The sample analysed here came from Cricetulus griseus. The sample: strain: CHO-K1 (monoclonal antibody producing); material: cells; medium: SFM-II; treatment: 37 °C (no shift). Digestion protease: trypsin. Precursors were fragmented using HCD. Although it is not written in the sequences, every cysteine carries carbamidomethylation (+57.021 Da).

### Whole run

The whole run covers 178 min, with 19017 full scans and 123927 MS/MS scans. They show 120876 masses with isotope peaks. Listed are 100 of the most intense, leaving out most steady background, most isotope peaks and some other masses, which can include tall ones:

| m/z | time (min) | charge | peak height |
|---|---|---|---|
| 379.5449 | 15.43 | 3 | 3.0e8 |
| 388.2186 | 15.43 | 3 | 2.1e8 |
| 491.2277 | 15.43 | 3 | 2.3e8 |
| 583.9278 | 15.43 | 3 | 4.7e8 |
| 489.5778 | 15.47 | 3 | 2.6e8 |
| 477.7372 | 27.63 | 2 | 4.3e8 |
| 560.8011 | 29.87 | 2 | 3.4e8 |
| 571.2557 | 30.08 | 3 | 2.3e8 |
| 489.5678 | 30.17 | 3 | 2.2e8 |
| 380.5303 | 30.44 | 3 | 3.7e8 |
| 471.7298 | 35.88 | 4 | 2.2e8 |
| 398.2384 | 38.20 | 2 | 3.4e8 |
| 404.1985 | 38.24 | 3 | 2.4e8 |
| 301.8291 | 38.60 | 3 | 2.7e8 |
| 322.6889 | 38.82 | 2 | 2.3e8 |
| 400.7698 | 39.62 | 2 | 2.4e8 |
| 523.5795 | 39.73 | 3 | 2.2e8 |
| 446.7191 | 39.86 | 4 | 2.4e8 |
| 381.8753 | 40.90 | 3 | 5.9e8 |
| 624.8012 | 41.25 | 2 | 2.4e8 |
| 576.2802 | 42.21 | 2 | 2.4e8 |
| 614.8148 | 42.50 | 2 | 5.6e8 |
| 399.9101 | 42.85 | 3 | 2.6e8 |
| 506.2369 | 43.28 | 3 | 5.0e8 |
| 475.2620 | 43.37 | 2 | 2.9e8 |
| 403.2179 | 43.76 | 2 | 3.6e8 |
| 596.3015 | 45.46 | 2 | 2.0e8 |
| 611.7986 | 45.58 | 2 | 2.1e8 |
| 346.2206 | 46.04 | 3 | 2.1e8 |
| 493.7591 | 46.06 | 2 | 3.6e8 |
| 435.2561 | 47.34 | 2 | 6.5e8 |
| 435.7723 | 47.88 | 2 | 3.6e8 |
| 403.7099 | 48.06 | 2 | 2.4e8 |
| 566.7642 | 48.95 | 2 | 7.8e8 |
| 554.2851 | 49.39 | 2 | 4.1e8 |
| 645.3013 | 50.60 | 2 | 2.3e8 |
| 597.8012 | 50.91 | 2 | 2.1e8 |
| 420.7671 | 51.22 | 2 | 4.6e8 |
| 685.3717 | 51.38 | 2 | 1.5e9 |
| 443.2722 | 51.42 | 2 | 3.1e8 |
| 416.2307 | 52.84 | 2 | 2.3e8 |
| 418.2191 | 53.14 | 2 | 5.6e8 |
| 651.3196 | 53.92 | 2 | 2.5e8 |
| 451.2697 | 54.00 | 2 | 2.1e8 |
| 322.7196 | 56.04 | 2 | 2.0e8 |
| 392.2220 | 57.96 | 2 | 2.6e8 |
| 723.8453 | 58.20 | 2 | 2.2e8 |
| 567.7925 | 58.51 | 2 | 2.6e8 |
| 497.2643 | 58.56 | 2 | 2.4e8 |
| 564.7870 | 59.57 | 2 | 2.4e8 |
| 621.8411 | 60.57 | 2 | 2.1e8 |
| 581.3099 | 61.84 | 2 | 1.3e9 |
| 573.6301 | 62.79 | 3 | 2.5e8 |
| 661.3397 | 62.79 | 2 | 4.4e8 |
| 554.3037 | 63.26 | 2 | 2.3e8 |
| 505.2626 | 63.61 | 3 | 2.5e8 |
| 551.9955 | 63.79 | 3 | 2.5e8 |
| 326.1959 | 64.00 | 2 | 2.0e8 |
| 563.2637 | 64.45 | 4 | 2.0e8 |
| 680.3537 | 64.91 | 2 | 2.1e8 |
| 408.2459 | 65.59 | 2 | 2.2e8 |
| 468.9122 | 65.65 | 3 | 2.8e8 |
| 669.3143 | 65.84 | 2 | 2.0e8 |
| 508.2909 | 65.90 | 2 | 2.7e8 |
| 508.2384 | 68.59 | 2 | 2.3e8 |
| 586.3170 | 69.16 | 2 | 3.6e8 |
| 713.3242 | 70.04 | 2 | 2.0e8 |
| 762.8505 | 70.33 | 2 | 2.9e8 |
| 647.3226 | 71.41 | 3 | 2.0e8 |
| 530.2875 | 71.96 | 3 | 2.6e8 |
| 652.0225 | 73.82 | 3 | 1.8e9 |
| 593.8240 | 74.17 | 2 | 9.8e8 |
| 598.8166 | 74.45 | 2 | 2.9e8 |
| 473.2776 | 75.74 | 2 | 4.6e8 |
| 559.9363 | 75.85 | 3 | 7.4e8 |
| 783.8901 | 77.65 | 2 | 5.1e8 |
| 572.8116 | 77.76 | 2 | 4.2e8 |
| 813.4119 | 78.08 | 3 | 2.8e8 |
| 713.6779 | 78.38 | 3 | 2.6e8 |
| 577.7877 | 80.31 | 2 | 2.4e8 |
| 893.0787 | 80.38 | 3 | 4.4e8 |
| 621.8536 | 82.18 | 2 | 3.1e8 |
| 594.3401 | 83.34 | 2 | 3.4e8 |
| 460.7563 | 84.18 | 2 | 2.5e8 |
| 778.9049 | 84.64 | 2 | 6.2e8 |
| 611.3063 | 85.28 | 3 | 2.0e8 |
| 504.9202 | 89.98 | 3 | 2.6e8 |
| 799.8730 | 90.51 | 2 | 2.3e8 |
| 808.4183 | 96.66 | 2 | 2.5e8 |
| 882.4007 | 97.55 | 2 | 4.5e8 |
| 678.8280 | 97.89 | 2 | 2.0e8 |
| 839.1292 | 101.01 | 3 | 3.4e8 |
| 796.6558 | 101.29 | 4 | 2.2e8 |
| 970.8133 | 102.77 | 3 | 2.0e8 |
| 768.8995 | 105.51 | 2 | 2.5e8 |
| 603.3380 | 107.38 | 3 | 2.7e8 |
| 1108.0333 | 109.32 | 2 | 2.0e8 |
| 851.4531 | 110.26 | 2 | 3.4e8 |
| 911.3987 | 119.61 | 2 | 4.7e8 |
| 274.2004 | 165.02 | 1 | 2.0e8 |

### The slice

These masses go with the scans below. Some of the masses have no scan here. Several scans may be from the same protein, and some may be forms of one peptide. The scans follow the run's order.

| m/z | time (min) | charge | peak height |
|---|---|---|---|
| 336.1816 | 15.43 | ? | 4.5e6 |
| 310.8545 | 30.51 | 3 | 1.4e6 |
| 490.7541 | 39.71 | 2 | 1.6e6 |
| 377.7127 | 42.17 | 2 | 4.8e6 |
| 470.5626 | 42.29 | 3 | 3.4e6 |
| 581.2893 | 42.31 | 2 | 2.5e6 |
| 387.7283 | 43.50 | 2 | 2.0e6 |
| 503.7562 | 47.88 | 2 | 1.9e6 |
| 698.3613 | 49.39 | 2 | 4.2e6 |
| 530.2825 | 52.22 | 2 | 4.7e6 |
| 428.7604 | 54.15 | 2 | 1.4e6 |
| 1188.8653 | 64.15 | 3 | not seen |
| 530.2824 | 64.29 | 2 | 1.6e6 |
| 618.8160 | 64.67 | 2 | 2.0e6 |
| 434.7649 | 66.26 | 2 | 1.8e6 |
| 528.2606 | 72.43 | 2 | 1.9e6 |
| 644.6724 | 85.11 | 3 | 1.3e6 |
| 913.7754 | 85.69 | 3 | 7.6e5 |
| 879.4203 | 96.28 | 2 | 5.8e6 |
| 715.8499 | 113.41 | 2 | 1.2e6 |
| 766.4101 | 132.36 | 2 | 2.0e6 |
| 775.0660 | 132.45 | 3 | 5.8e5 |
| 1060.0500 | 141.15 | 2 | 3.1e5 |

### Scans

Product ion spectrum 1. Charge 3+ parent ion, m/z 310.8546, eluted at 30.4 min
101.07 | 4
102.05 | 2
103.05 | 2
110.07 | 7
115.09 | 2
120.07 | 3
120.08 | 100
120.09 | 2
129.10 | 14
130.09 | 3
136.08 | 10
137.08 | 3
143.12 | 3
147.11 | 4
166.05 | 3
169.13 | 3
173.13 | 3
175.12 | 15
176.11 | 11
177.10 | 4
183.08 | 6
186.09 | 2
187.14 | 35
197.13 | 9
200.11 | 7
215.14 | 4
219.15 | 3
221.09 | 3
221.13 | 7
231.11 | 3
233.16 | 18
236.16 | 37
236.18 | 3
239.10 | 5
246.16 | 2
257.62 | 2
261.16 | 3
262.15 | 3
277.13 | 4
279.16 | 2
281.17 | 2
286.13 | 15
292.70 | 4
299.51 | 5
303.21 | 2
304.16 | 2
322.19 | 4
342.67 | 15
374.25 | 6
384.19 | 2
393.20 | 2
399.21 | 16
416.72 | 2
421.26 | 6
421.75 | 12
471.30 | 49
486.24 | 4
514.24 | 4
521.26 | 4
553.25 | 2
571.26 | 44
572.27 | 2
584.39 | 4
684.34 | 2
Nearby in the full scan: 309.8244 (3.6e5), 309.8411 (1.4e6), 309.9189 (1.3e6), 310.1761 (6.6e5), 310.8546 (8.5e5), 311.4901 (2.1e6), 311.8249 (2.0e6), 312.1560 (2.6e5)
Best hit: AQFLPAKR - 99%
Fragment matches: 175.12 y1, 303.21 y2, 374.25 y3, 471.30 y4, 236.16 y4^2, 584.39 y5, 292.70 y5^2, 200.11 b2, 421.75 y7-17^2, 183.08 b2-17, 233.16 FL-28 internal, 261.16 FL internal, 101.07 imm(Q), 120.08 imm(F)
Likely interfering peptide: FTIGDHSR, 3+, precursor 311.49. Ions: 262.15 y2, 399.21 y3, 514.24 y4, 571.26 y5, 684.34 y6

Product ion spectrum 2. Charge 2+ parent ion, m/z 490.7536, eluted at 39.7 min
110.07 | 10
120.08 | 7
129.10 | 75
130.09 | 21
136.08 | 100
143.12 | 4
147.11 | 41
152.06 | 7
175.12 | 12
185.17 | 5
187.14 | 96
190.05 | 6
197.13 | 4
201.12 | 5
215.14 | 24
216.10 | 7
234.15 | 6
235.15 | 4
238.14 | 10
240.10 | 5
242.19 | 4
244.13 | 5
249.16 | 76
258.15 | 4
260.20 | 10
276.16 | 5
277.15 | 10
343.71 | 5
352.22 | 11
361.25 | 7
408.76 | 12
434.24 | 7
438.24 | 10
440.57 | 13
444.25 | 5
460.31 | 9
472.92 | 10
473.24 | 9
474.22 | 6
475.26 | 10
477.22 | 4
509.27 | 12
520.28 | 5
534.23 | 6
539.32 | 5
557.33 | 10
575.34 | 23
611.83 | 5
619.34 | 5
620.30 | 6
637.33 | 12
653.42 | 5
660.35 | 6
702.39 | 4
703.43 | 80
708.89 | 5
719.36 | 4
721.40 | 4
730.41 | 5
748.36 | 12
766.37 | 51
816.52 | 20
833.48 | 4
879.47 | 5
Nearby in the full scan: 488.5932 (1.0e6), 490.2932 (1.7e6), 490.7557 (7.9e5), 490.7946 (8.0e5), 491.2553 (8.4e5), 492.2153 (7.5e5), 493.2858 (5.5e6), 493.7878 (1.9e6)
Best hit: TLEQAGFSK - 99%
Fragment matches: 147.11 y1, 234.15 y2, 438.24 y4, 509.27 y5, 637.33 y6, 766.37 y7, 215.14 b2, 129.10 y1-18, 130.09 y1-17, 620.30 y6-17, 748.36 y7-18, 197.13 b2-18, 187.14 a2, 120.08 imm(F)
Likely interfering peptide: YLKDVTLK, 2+, precursor 490.29. Ions: 260.20 y2, 277.15 b2, 361.25 y3, 460.31 y4, 575.34 y5, 703.43 y6, 816.52 y7

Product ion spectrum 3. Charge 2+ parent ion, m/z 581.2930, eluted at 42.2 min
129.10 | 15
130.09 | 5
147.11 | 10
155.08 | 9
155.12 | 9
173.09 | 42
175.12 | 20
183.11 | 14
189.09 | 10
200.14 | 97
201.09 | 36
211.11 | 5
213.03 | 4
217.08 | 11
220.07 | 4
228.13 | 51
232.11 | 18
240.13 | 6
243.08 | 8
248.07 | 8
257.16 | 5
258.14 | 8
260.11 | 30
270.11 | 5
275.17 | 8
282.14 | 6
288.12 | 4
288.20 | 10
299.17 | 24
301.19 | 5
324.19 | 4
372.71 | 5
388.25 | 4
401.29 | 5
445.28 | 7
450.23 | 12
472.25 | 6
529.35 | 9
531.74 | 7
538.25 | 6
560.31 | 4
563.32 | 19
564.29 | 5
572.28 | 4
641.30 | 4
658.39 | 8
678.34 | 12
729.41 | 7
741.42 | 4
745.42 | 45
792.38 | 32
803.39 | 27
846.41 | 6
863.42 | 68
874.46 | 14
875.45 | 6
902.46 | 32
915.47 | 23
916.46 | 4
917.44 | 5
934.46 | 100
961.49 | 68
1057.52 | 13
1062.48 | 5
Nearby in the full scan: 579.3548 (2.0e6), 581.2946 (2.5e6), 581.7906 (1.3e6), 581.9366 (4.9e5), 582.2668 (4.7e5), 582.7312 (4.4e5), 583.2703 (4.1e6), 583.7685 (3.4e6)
Best hit: NLAANDLSTSR - 99%
Fragment matches: 175.12 y1, 450.23 y4, 563.32 y5, 678.34 y6, 792.38 y7, 863.42 y8, 934.46 y9, 228.13 b2, 299.17 b3, 211.11 b2-17, 282.14 b3-17, 200.14 a2, 189.09 ST internal
Likely interfering peptide: AESESEQLIR, 2+, precursor 581.29. Ions: 201.09 b2, 288.12 b3, 288.20 y2, 401.29 y3, 529.35 y4, 658.39 y5, 745.42 y6, 874.46 y7, 961.49 y8

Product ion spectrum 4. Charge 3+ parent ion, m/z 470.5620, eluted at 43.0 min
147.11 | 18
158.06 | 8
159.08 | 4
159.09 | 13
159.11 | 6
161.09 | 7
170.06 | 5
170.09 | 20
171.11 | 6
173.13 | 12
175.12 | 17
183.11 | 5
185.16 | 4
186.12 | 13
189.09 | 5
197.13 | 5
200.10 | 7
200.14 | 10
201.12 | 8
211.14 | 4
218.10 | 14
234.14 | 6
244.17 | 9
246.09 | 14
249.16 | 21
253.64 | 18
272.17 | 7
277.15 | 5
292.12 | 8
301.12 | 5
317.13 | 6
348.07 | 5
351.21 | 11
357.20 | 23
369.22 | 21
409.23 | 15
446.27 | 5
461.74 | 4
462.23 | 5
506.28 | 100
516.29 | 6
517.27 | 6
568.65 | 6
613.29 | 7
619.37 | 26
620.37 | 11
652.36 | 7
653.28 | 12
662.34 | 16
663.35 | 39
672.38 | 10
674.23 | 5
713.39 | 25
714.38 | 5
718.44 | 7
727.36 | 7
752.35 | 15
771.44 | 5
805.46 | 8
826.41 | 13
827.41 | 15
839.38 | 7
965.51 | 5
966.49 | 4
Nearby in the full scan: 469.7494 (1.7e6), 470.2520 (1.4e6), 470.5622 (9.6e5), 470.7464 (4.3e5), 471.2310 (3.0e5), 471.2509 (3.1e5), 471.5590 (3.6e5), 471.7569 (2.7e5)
Best hit: NMAQCSVLPPRH - 99%
Fragment matches: 409.23 y3, 506.28 y4, 253.64 y4^2, 619.37 y5, 718.44 y6, 805.46 y7, 965.51 y8, 246.09 b2, 317.13 b3, 351.21 y6-17^2, 674.23 b6-18, 218.10 a2

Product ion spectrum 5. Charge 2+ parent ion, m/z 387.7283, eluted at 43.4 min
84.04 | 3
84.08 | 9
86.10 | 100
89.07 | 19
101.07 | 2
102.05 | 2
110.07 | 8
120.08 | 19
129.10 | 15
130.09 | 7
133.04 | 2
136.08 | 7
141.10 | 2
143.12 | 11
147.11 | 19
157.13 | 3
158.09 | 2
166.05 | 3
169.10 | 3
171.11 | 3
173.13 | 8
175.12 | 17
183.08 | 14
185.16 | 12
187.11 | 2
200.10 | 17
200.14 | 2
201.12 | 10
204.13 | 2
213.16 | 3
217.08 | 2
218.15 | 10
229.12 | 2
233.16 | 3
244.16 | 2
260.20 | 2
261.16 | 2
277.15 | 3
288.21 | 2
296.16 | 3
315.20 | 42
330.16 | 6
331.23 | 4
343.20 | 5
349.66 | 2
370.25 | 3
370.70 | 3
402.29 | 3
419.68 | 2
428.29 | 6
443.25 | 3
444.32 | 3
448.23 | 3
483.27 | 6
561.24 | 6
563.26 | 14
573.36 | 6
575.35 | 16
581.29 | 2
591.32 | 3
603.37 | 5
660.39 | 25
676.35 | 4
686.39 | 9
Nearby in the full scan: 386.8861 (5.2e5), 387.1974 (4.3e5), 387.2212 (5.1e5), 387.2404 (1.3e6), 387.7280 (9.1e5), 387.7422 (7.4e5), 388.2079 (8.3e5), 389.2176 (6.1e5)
Relative to scan 1, the neutral mass is about 156.10 Da lighter. Shared peaks include scan 1's b2. Shifted by that mass: that scan's y2 to 147.11 (y1 here), y3 to 218.15 (y2 here), y4 to 315.20 (y3 here), y5 to 428.29 (y4 here).
Best hit: AQFLPAK - 99%
Fragment matches: 147.11 y1, 218.15 y2, 315.20 y3, 428.29 y4, 575.35 y5, 200.10 b2, 129.10 y1-18, 130.09 y1-17, 200.14 y2-18, 201.12 y2-17, 686.39 y6-17, 183.08 b2-17, 141.10 PA-28 internal, 169.10 PA internal, 233.16 FL-28 internal, 261.16 FL internal, 84.04 imm(Q-17), 84.08 imm(K-17), 86.10 imm(L/I), 101.07 imm(Q), 120.08 imm(F)

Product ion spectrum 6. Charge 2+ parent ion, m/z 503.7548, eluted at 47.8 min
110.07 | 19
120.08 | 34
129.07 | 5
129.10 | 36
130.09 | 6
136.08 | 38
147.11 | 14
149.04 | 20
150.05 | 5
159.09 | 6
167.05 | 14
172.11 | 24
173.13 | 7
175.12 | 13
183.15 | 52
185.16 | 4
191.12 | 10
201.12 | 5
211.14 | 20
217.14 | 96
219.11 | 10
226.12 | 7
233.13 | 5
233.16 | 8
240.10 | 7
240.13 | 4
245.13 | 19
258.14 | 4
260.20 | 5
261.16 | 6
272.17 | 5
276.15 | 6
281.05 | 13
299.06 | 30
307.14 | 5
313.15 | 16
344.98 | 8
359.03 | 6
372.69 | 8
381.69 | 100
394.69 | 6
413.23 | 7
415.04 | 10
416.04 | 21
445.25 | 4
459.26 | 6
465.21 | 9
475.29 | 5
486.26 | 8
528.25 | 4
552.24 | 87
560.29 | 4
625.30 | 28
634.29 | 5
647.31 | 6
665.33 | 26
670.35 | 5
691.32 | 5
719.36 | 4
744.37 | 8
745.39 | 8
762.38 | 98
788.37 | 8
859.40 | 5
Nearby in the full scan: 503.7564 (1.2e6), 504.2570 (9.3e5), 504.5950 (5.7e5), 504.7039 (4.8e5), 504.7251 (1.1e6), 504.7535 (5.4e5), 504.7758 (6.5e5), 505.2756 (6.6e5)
Best hit: MLPISGTCK - 99%
Fragment matches: 147.11 y1, 307.14 y2, 465.21 y4, 552.24 y5, 665.33 y6, 762.38 y7, 381.69 y7^2, 245.13 b2, 129.10 y1-18, 130.09 y1-17, 647.31 y6-18, 744.37 y7-18, 372.69 y7-18^2, 217.14 a2, 173.13 IS-28 internal, 183.15 LP-28 internal, 201.12 IS internal, 211.14 LP internal, 240.13 ISG-18 internal, 258.14 ISG internal

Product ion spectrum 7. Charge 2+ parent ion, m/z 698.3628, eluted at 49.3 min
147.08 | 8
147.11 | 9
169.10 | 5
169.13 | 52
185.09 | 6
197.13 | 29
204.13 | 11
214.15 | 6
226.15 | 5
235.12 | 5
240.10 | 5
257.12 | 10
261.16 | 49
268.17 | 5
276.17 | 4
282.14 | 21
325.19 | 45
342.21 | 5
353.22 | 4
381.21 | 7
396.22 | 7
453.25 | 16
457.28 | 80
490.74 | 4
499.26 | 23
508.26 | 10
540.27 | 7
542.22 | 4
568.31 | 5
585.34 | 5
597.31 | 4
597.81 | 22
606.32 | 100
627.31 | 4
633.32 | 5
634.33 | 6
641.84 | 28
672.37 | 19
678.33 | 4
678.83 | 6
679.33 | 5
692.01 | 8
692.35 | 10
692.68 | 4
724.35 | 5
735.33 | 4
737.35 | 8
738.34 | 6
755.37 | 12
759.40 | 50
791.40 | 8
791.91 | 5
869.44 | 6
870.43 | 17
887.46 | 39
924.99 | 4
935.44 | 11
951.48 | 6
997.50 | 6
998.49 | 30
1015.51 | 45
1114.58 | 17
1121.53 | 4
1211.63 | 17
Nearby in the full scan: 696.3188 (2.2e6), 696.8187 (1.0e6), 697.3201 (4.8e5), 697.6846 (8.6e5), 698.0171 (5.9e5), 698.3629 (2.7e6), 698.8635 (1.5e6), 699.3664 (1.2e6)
Best hit: (+42.01)-AAPVQQSSQPVGGK - 99%
Fragment matches: 147.11 y1, 204.13 y2, 261.16 y3, 457.28 y5, 585.34 y6, 672.37 y7, 759.40 y8, 887.46 y9, 1015.51 y10, 508.26 y10^2, 1114.58 y11, 1211.63 y12, 606.32 y12^2, 641.84 y13^2, 185.09 b2, 282.14 b3, 381.21 b4, 342.21 y4-18, 568.31 y6-17, 869.44 y9-18, 870.43 y9-17, 997.50 y10-18, 998.49 y10-17, 499.26 y10-18^2, 597.31 y12-18^2, 597.81 y12-17^2, 633.32 y13-17^2, 353.22 a4, 169.10 AP internal, 169.13 PV-28 internal, 197.13 PV internal, 257.12 QQ internal, 268.17 APV internal, 325.19 PVQ internal, 396.22 APVQ internal, 453.25 PVQQ internal, 540.27 PVQQS internal, 627.31 PVQQSS internal

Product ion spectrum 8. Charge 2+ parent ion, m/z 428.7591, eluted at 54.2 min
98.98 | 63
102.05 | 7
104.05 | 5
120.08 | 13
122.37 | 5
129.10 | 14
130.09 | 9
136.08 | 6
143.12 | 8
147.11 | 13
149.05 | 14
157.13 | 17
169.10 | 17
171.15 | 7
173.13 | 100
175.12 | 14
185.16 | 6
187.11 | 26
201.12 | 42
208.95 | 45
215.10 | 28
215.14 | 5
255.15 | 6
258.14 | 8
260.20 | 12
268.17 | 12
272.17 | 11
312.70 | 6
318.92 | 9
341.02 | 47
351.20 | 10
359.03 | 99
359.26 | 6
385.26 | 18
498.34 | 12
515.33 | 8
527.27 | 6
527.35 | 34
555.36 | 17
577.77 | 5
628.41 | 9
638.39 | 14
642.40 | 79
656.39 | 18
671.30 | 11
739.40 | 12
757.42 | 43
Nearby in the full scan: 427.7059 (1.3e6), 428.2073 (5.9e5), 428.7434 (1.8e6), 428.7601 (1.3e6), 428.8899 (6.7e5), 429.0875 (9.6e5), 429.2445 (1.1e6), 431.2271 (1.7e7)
Best hit: SLEPAVLK - 98%
Fragment matches: 147.11 y1, 260.20 y2, 359.26 y3, 527.35 y5, 656.39 y6, 201.12 b2, 129.10 y1-18, 130.09 y1-17, 638.39 y6-18, 173.13 a2, 268.17 PAV internal, 102.05 imm(E)
Likely interfering peptide: VDSGLLPR, 2+, precursor 428.75. Ions: 175.12 y1, 215.10 b2, 272.17 y2, 385.26 y3, 498.34 y4, 555.36 y5, 642.40 y6, 757.42 y7

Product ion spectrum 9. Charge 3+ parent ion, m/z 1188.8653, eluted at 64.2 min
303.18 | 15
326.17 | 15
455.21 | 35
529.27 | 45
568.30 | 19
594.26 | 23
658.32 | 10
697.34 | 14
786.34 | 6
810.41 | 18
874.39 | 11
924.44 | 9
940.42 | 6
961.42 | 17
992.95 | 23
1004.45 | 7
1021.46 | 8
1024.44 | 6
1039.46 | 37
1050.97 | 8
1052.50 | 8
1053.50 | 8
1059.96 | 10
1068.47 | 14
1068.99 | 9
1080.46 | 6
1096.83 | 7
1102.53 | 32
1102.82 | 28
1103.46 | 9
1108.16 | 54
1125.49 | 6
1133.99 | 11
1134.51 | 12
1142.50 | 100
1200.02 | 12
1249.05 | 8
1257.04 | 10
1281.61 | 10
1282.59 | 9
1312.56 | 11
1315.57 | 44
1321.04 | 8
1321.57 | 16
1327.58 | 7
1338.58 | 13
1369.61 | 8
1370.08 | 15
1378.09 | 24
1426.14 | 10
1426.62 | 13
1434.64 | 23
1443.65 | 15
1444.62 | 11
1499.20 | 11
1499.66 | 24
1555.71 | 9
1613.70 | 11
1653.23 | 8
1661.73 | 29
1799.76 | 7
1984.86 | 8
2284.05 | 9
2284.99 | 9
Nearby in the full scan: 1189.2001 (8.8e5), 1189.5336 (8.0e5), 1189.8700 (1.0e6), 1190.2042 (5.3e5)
Best hit: LEPDLELNQNDPSDGKNNQQGAPESSEEPEQR - 99%
Fragment matches: 303.18 y2, 529.27 y4, 658.32 y5, 874.39 y7, 961.42 y8, 594.26 y10^2, 1315.57 y12, 1443.65 y13, 786.34 y14^2, 1799.76 y16, 1984.86 y18, 992.95 y18^2, 1142.50 y21^2, 1200.02 y22^2, 1257.04 y23^2, 1378.09 y25^2, 1434.64 y26^2, 1555.71 y28^2, 1661.73 y30^2, 1108.16 y30^3, 455.21 b4, 568.30 b5, 697.34 b6, 810.41 b7, 1281.61 b11, 940.42 b17^2, 1125.49 b20^2, 1426.62 y13-17, 1133.99 y21-17^2, 1312.56 y24-17^2, 1426.14 y26-17^2, 1653.23 y30-17^2, 1052.50 b19-18^2, 326.17 PDL internal

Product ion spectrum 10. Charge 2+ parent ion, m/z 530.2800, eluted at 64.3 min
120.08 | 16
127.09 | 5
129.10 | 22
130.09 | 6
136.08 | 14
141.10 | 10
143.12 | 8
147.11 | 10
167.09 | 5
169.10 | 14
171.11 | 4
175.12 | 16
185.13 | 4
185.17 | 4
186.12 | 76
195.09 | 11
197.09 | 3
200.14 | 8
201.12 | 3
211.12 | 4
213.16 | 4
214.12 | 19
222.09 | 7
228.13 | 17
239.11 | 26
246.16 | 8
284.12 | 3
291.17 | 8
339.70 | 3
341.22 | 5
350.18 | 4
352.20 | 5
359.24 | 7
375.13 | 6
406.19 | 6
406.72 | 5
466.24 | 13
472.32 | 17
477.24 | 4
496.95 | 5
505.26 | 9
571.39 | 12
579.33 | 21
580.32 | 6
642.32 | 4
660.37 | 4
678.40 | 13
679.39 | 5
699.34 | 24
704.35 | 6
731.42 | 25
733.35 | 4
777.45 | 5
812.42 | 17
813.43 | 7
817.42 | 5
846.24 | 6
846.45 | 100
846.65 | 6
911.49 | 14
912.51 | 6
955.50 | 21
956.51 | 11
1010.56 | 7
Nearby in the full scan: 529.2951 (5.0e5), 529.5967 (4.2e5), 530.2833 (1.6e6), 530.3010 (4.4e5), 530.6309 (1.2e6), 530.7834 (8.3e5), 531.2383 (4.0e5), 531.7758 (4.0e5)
Best hit: NVDCVLLAR - 99%
Fragment matches: 175.12 y1, 246.16 y2, 359.24 y3, 472.32 y4, 571.39 y5, 731.42 y6, 846.45 y7, 214.12 b2, 197.09 b2-17, 186.12 a2, 375.13 VDC internal

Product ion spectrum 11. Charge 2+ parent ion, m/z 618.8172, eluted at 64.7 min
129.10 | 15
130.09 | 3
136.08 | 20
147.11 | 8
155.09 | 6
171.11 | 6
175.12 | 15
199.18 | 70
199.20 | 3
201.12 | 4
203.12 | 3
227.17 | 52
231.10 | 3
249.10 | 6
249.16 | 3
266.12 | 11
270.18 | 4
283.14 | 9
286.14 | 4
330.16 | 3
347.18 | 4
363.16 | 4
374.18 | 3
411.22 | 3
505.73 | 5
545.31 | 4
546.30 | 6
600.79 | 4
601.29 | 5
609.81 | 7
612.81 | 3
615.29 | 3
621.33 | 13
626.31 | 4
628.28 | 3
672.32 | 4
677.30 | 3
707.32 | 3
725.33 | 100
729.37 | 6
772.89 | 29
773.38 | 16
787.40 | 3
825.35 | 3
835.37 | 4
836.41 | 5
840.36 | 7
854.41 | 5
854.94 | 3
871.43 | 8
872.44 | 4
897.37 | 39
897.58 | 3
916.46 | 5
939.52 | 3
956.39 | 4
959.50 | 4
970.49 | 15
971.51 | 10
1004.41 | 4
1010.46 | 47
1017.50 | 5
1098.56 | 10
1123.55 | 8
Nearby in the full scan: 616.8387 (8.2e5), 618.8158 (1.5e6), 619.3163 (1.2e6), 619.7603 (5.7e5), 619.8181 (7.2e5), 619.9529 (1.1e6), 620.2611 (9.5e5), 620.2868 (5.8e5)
Best hit: ILIGDPGCTYK - 99%
Fragment matches: 147.11 y1, 411.22 y3, 628.28 y5, 725.33 y6, 363.16 y6^2, 840.36 y7, 897.37 y8, 1010.46 y9, 505.73 y9^2, 1123.55 y10, 227.17 b2, 129.10 y1-18, 130.09 y1-17, 707.32 y6-18, 199.18 a2, 609.81 p-18^2, 171.11 IG internal, 286.14 IGD internal, 136.08 imm(Y)

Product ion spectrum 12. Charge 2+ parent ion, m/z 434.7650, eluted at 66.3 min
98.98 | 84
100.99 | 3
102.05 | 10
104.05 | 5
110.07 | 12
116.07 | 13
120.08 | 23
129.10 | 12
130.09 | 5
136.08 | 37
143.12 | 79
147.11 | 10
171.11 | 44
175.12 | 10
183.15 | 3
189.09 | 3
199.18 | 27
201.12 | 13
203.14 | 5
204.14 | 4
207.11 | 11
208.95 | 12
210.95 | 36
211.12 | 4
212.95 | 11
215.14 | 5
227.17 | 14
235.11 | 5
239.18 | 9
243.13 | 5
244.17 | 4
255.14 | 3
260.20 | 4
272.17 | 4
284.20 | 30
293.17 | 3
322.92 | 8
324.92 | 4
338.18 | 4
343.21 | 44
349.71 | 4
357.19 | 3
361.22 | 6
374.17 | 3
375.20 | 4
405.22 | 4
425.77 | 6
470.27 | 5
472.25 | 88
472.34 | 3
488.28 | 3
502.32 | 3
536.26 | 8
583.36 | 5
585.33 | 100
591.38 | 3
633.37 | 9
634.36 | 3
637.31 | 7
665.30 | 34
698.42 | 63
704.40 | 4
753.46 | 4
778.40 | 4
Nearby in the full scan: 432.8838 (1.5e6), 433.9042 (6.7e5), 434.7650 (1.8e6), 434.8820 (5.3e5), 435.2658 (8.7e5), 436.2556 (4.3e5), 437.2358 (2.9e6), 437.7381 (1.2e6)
Best hit: GLLLEARP - 99%
Fragment matches: 116.07 y1, 272.17 y2, 343.21 y3, 472.25 y4, 585.33 y5, 293.17 y5^2, 698.42 y6, 349.71 y6^2, 171.11 b2, 284.20 b3, 753.46 b7, 255.14 y2-17, 143.12 a2, 199.18 LL-28 internal, 215.14 LE-28 internal, 227.17 LL internal, 243.13 LE internal, 357.19 EAR internal, 470.27 LEAR internal, 102.05 imm(E)

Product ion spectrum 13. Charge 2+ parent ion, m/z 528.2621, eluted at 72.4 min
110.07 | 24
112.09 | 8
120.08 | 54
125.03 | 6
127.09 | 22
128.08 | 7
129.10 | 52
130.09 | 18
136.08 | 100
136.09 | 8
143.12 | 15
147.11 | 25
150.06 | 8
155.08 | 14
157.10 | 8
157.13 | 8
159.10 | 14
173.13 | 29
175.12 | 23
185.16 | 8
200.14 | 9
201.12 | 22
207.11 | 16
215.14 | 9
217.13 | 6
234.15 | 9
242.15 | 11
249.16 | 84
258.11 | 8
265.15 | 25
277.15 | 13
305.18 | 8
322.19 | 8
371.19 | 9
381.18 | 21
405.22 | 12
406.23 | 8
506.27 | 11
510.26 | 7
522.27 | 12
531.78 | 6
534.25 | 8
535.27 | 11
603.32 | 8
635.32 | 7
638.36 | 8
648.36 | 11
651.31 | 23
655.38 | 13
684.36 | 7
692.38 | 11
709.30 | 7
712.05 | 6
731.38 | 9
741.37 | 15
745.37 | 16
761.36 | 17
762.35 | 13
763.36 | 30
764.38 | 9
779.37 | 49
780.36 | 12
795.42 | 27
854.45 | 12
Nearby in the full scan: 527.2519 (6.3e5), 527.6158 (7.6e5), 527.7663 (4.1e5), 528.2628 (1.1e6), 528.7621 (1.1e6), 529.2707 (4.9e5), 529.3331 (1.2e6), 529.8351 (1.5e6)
Best hit: LQYEMPFK - 95%
Fragment matches: 147.11 y1, 522.27 y4, 651.31 y5, 242.15 b2, 405.22 b3, 534.25 b4, 762.35 b6, 129.10 y1-18, 130.09 y1-17, 277.15 y2-17, 120.08 imm(F), 136.08 imm(Y)
Likely interfering peptide: AKELNVMFIETSAK, 3+, precursor 527.62. Ions: 200.14 b2, 305.18 y3, 406.23 y4, 535.27 y5, 655.38 b6, 795.42 y7

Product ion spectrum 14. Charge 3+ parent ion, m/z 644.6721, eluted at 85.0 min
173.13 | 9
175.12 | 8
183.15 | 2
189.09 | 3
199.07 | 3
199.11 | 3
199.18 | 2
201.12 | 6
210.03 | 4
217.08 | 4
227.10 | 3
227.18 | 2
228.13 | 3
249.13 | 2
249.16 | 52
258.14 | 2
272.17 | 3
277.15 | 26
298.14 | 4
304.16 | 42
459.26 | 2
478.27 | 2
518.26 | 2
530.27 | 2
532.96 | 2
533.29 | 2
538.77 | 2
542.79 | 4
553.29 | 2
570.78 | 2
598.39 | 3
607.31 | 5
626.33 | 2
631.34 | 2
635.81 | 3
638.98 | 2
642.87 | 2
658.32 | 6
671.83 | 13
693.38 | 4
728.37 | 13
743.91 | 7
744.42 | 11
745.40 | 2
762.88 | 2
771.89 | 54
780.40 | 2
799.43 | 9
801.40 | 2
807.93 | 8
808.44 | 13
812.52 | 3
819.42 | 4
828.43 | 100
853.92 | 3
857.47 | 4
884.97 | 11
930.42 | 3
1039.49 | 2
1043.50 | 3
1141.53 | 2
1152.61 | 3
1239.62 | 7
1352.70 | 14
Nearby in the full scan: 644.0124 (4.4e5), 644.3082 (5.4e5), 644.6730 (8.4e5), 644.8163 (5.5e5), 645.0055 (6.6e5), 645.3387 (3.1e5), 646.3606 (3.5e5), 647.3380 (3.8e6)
Best hit: YLLSLEEERPALVDER - 99%
Fragment matches: 175.12 y1, 304.16 y2, 518.26 y4, 631.34 y5, 799.43 y7, 478.27 y8^2, 542.79 y9^2, 607.31 y10^2, 671.83 y11^2, 728.37 y12^2, 771.89 y13^2, 828.43 y14^2, 884.97 y15^2, 277.15 b2, 762.88 y13-18^2, 819.42 y14-18^2, 459.26 b4-18, 249.16 a2, 173.13 LS-28 internal, 199.18 LL-28 internal, 201.12 LS internal, 227.18 LL internal

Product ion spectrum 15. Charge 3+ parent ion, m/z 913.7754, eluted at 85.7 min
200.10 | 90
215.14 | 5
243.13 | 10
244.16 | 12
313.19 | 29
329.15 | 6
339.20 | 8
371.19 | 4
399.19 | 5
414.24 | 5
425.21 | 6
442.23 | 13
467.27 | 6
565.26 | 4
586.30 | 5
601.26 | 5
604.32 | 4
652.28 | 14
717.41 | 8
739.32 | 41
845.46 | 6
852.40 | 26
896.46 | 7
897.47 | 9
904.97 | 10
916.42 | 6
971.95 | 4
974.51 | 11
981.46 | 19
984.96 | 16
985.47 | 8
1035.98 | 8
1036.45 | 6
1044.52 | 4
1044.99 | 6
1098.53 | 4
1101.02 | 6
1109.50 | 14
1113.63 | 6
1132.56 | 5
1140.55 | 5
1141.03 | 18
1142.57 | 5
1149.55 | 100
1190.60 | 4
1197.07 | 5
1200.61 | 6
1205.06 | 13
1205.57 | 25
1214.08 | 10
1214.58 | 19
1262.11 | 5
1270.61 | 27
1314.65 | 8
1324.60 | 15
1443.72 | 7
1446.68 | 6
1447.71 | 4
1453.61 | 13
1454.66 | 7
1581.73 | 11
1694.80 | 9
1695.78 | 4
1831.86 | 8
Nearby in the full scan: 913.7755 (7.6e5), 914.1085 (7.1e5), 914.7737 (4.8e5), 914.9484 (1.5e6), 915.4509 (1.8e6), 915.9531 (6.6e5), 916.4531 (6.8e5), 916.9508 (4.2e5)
Best hit: AQLEPLQQHLQESQQEISSMQMR - 99%
Fragment matches: 565.26 y4, 652.28 y5, 739.32 y6, 852.40 y7, 981.46 y8, 1109.50 y9, 1324.60 y11, 1581.73 y13, 1694.80 y14, 1831.86 y15, 916.42 y15^2, 1101.02 y18^2, 1149.55 y19^2, 1214.08 y20^2, 1270.61 y21^2, 200.10 b2, 313.19 b3, 442.23 b4, 1044.52 b18^2, 971.95 y16-17^2, 1035.98 y17-17^2, 1140.55 y19-18^2, 1141.03 y19-17^2, 1205.06 y20-18^2, 1205.57 y20-17^2, 1262.11 y21-17^2, 425.21 b4-17, 414.24 a4, 215.14 LE-28 internal, 243.13 LE internal, 339.20 PLQ internal, 371.19 QLE internal, 604.32 PLQQH internal, 1214.58 y20^2 isotope

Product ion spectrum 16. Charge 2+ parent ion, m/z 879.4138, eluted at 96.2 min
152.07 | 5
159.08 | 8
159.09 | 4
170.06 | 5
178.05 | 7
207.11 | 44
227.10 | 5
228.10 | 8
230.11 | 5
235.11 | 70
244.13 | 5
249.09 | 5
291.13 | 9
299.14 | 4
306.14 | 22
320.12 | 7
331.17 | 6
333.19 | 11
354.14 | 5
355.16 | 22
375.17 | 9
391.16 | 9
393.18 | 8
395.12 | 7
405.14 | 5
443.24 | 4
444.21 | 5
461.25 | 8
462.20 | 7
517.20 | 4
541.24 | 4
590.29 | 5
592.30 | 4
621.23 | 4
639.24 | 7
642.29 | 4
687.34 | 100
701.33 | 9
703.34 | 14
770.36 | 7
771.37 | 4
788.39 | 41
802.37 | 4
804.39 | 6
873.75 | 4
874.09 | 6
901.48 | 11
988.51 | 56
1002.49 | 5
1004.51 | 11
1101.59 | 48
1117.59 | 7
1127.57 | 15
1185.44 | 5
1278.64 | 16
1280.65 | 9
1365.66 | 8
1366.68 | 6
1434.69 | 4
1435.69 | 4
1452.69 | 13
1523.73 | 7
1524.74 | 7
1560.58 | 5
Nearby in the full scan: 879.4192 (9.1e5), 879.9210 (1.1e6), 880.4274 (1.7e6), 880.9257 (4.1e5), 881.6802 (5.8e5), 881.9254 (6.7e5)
Best hit: FSASSNSSNTSIEIWK - 80%
Fragment matches: 333.19 y2, 1278.64 y11, 1365.66 y12, 1452.69 y13, 1523.73 y14, 235.11 b2, 306.14 b3, 393.18 b4, 1434.69 y13-18, 375.17 b4-18, 462.20 b5-18, 207.11 a2, 159.09 imm(W), 1435.69 y13-18 isotope, 1524.74 y14 isotope

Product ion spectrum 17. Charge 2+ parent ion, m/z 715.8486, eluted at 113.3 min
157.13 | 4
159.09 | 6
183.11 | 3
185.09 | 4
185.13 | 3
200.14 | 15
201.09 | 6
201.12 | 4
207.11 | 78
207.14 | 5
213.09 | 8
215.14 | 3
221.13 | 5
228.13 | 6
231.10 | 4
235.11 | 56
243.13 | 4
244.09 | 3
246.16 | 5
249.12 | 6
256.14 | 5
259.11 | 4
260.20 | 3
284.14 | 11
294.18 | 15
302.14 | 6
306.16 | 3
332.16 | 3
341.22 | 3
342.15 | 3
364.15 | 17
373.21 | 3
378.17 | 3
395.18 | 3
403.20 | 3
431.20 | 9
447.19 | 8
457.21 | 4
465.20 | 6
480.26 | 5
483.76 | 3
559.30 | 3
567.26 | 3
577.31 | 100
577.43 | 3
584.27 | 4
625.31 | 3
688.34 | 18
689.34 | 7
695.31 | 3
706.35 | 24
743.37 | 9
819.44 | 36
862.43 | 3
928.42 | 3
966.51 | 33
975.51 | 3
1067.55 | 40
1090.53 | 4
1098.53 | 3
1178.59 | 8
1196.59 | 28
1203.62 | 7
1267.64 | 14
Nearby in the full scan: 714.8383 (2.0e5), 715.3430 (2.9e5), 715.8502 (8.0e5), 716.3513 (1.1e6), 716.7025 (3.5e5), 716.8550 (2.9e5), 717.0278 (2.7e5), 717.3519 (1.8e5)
Best hit: YAETFLEPWFK - 99%
Fragment matches: 294.18 y2, 480.26 y3, 577.31 y4, 706.35 y5, 819.44 y6, 966.51 y7, 483.76 y7^2, 1067.55 y8, 1196.59 y9, 1267.64 y10, 235.11 b2, 364.15 b3, 465.20 b4, 559.30 y4-18, 688.34 y5-18, 689.34 y5-17, 1178.59 y9-18, 625.31 y10-18^2, 447.19 b4-18, 207.11 a2, 201.09 AE internal, 213.09 ET-18 internal, 215.14 LE-28 internal, 221.13 TF-28 internal, 231.10 ET internal, 243.13 LE internal, 249.12 TF internal, 256.14 PW-28 internal, 284.14 PW internal, 302.14 AET internal, 378.17 ETF internal, 431.20 PWF internal, 159.09 imm(W)

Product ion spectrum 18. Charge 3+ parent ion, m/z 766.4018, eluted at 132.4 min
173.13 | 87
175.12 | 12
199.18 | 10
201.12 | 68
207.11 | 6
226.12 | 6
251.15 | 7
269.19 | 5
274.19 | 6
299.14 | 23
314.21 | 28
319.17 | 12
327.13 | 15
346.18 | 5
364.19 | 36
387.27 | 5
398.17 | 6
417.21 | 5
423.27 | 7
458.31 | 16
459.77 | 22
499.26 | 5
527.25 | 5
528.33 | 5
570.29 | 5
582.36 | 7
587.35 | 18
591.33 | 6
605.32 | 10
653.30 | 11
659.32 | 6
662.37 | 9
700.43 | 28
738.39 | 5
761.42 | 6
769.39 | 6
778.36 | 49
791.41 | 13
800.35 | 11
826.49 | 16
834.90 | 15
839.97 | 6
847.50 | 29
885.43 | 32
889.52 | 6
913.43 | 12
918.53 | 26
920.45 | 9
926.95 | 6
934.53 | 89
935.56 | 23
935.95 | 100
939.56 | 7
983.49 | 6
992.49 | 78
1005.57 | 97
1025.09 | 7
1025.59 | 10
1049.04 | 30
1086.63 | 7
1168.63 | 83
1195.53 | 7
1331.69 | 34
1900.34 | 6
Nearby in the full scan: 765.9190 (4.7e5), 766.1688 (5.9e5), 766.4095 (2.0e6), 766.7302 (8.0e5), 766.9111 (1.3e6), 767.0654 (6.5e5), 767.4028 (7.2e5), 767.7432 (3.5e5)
Best hit: no peptide assigned

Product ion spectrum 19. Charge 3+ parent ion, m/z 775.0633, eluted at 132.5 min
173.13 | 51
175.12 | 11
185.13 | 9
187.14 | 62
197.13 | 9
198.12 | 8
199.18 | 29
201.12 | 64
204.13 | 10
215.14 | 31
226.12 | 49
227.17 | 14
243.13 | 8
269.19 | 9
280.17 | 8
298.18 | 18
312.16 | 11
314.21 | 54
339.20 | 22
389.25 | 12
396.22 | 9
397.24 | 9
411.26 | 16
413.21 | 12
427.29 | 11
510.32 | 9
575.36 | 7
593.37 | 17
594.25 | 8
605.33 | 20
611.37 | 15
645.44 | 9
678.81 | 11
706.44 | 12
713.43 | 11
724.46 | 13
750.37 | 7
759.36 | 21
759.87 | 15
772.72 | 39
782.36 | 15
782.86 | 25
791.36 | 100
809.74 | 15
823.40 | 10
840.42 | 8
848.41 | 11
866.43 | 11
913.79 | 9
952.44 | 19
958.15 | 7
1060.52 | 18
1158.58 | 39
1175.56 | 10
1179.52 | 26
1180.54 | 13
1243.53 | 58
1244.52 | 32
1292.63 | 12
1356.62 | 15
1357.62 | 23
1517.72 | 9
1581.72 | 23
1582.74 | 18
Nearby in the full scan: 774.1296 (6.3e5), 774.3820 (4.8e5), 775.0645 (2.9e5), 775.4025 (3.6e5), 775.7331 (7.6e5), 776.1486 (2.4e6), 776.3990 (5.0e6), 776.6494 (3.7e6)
Best hit: SLLLTTIPQIGSM(+15.99)EW(+31.99)SETLR - 90%
Fragment matches: 175.12 y1, 389.25 y3, 605.33 y5, 823.40 y6, 952.44 y7, 1243.53 y10, 1356.62 y11, 678.81 y11^2, 1581.72 y13, 791.36 y13^2, 201.12 b2, 314.21 b3, 427.29 b4, 1179.52 y10-64, 1517.72 y13-64, 782.36 y13-18^2, 782.86 y13-17^2, 510.32 b5-18, 611.37 b6-18, 724.46 b7-18, 173.13 a2, 187.14 LT-28 internal, 197.13 LT-18 internal, 198.12 PQ-28 internal, 199.18 LL-28 internal, 215.14 LT internal, 226.12 PQ internal, 227.17 LL internal, 339.20 IPQ internal, 1357.62 y11 isotope

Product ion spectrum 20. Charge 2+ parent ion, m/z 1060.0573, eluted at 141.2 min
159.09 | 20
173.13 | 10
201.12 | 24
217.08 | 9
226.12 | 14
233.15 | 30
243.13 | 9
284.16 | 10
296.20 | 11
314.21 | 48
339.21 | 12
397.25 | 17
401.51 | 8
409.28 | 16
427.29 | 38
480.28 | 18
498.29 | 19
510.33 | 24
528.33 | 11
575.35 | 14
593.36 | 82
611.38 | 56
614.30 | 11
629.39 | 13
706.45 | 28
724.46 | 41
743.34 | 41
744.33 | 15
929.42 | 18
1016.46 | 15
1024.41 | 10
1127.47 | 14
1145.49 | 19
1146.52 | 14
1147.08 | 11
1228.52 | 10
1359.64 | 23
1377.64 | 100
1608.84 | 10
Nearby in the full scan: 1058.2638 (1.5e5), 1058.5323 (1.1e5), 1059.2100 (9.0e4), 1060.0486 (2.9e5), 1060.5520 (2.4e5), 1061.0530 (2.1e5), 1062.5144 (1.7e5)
Compared with scan 19, the neutral mass is about 204.07 Da lighter. The peaks in common include scan 19's b2, b3 and b4. Shifted by that mass: scan 19's y13 to 1377.64 (y12 here).
Best hit: SLLLTTIPQIGSMEWSETL - 90%
Fragment matches: 233.15 y2, 1377.64 y12, 201.12 b2, 314.21 b3, 427.29 b4, 528.33 b5, 629.39 b6, 1359.64 y12-18, 296.20 b3-18, 409.28 b4-18, 510.33 b5-18, 611.38 b6-18, 724.46 b7-18, 173.13 a2, 217.08 SE internal, 226.12 PQ internal, 614.30 PQIGSM internal, 159.09 imm(W)

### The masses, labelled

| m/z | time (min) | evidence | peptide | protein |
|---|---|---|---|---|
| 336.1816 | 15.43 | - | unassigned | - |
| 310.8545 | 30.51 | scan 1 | AQFLPAKR | THUMP domain-containing protein 1 (A0A061IDD6) |
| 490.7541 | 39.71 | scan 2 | TLEQAGFSK | Tmt1a |
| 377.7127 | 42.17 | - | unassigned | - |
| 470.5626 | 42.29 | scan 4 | NMAQCSVLPPRH | Mtap |
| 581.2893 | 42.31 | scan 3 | NLAANDLSTSR | Nsun4 |
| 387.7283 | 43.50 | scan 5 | AQFLPAK | THUMP domain-containing protein 1 (A0A061IDD6) |
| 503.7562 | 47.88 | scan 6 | MLPISGTCK | THUMP domain-containing protein 1 (A0A061IDD6) |
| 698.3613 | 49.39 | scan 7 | (+42.01)-AAPVQQSSQPVGGK | THUMP domain-containing protein 1 (A0A061IDD6) |
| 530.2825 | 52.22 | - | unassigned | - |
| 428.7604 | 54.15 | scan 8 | SLEPAVLK | Alpha-ketoglutarate-dependent dioxygenase FTO (G3H0R3) |
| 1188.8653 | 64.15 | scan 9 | LEPDLELNQNDPSDGKNNQQGAPESSEEPEQR | THUMP domain-containing protein 1 (A0A061IDD6) |
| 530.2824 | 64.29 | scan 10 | NVDCVLLAR | Mtap |
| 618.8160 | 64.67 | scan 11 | ILIGDPGCTYK | Alpha-ketoglutarate-dependent dioxygenase FTO (G3H0R3) |
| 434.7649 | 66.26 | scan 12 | GLLLEARP | Alpha-ketoglutarate-dependent dioxygenase FTO (G3H0R3) |
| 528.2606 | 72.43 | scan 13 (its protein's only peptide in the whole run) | LQYEMPFK | Il1rapl1 (rests on one peptide) |
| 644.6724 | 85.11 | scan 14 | YLLSLEEERPALVDER | Patl1 |
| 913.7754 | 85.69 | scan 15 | AQLEPLQQHLQESQQEISSMQMR | Eps15 |
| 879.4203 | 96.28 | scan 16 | FSASSNSSNTSIEIWK (uncertain) | Eps15, if the peptide is right |
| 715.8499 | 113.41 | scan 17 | YAETFLEPWFK | THUMP domain-containing protein 1 (A0A061IDD6) |
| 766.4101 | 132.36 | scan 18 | unassigned | - |
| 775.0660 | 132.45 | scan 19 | SLLLTTIPQIGSM(+15.99)EW(+31.99)SETLR | Mtap |
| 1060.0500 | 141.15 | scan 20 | SLLLTTIPQIGSMEWSETL | Mtap |

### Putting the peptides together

- Scans 1, 5, 6, 7, 9 and 17: 6 peptides of THUMP domain-containing protein 1 (H671_3g9171, A0A061IDD6). These scans cover residues 2-15, 20-27, 162-170, 179-189 and 294-325 of its 430 residues.
- Scans 4, 10, 19 and 20: 4 peptides of S-methyl-5'-thioadenosine phosphorylase (Mtap, A0A8C2MQT0). These scans cover residues 52-60, 249-268 and 272-283 of its 283 residues.
- Scans 8, 11 and 12: 3 peptides of Alpha-ketoglutarate-dependent dioxygenase FTO (I79_003729, G3H0R3). These scans cover residues 97-107, 355-362 and 495-502 of its 502 residues.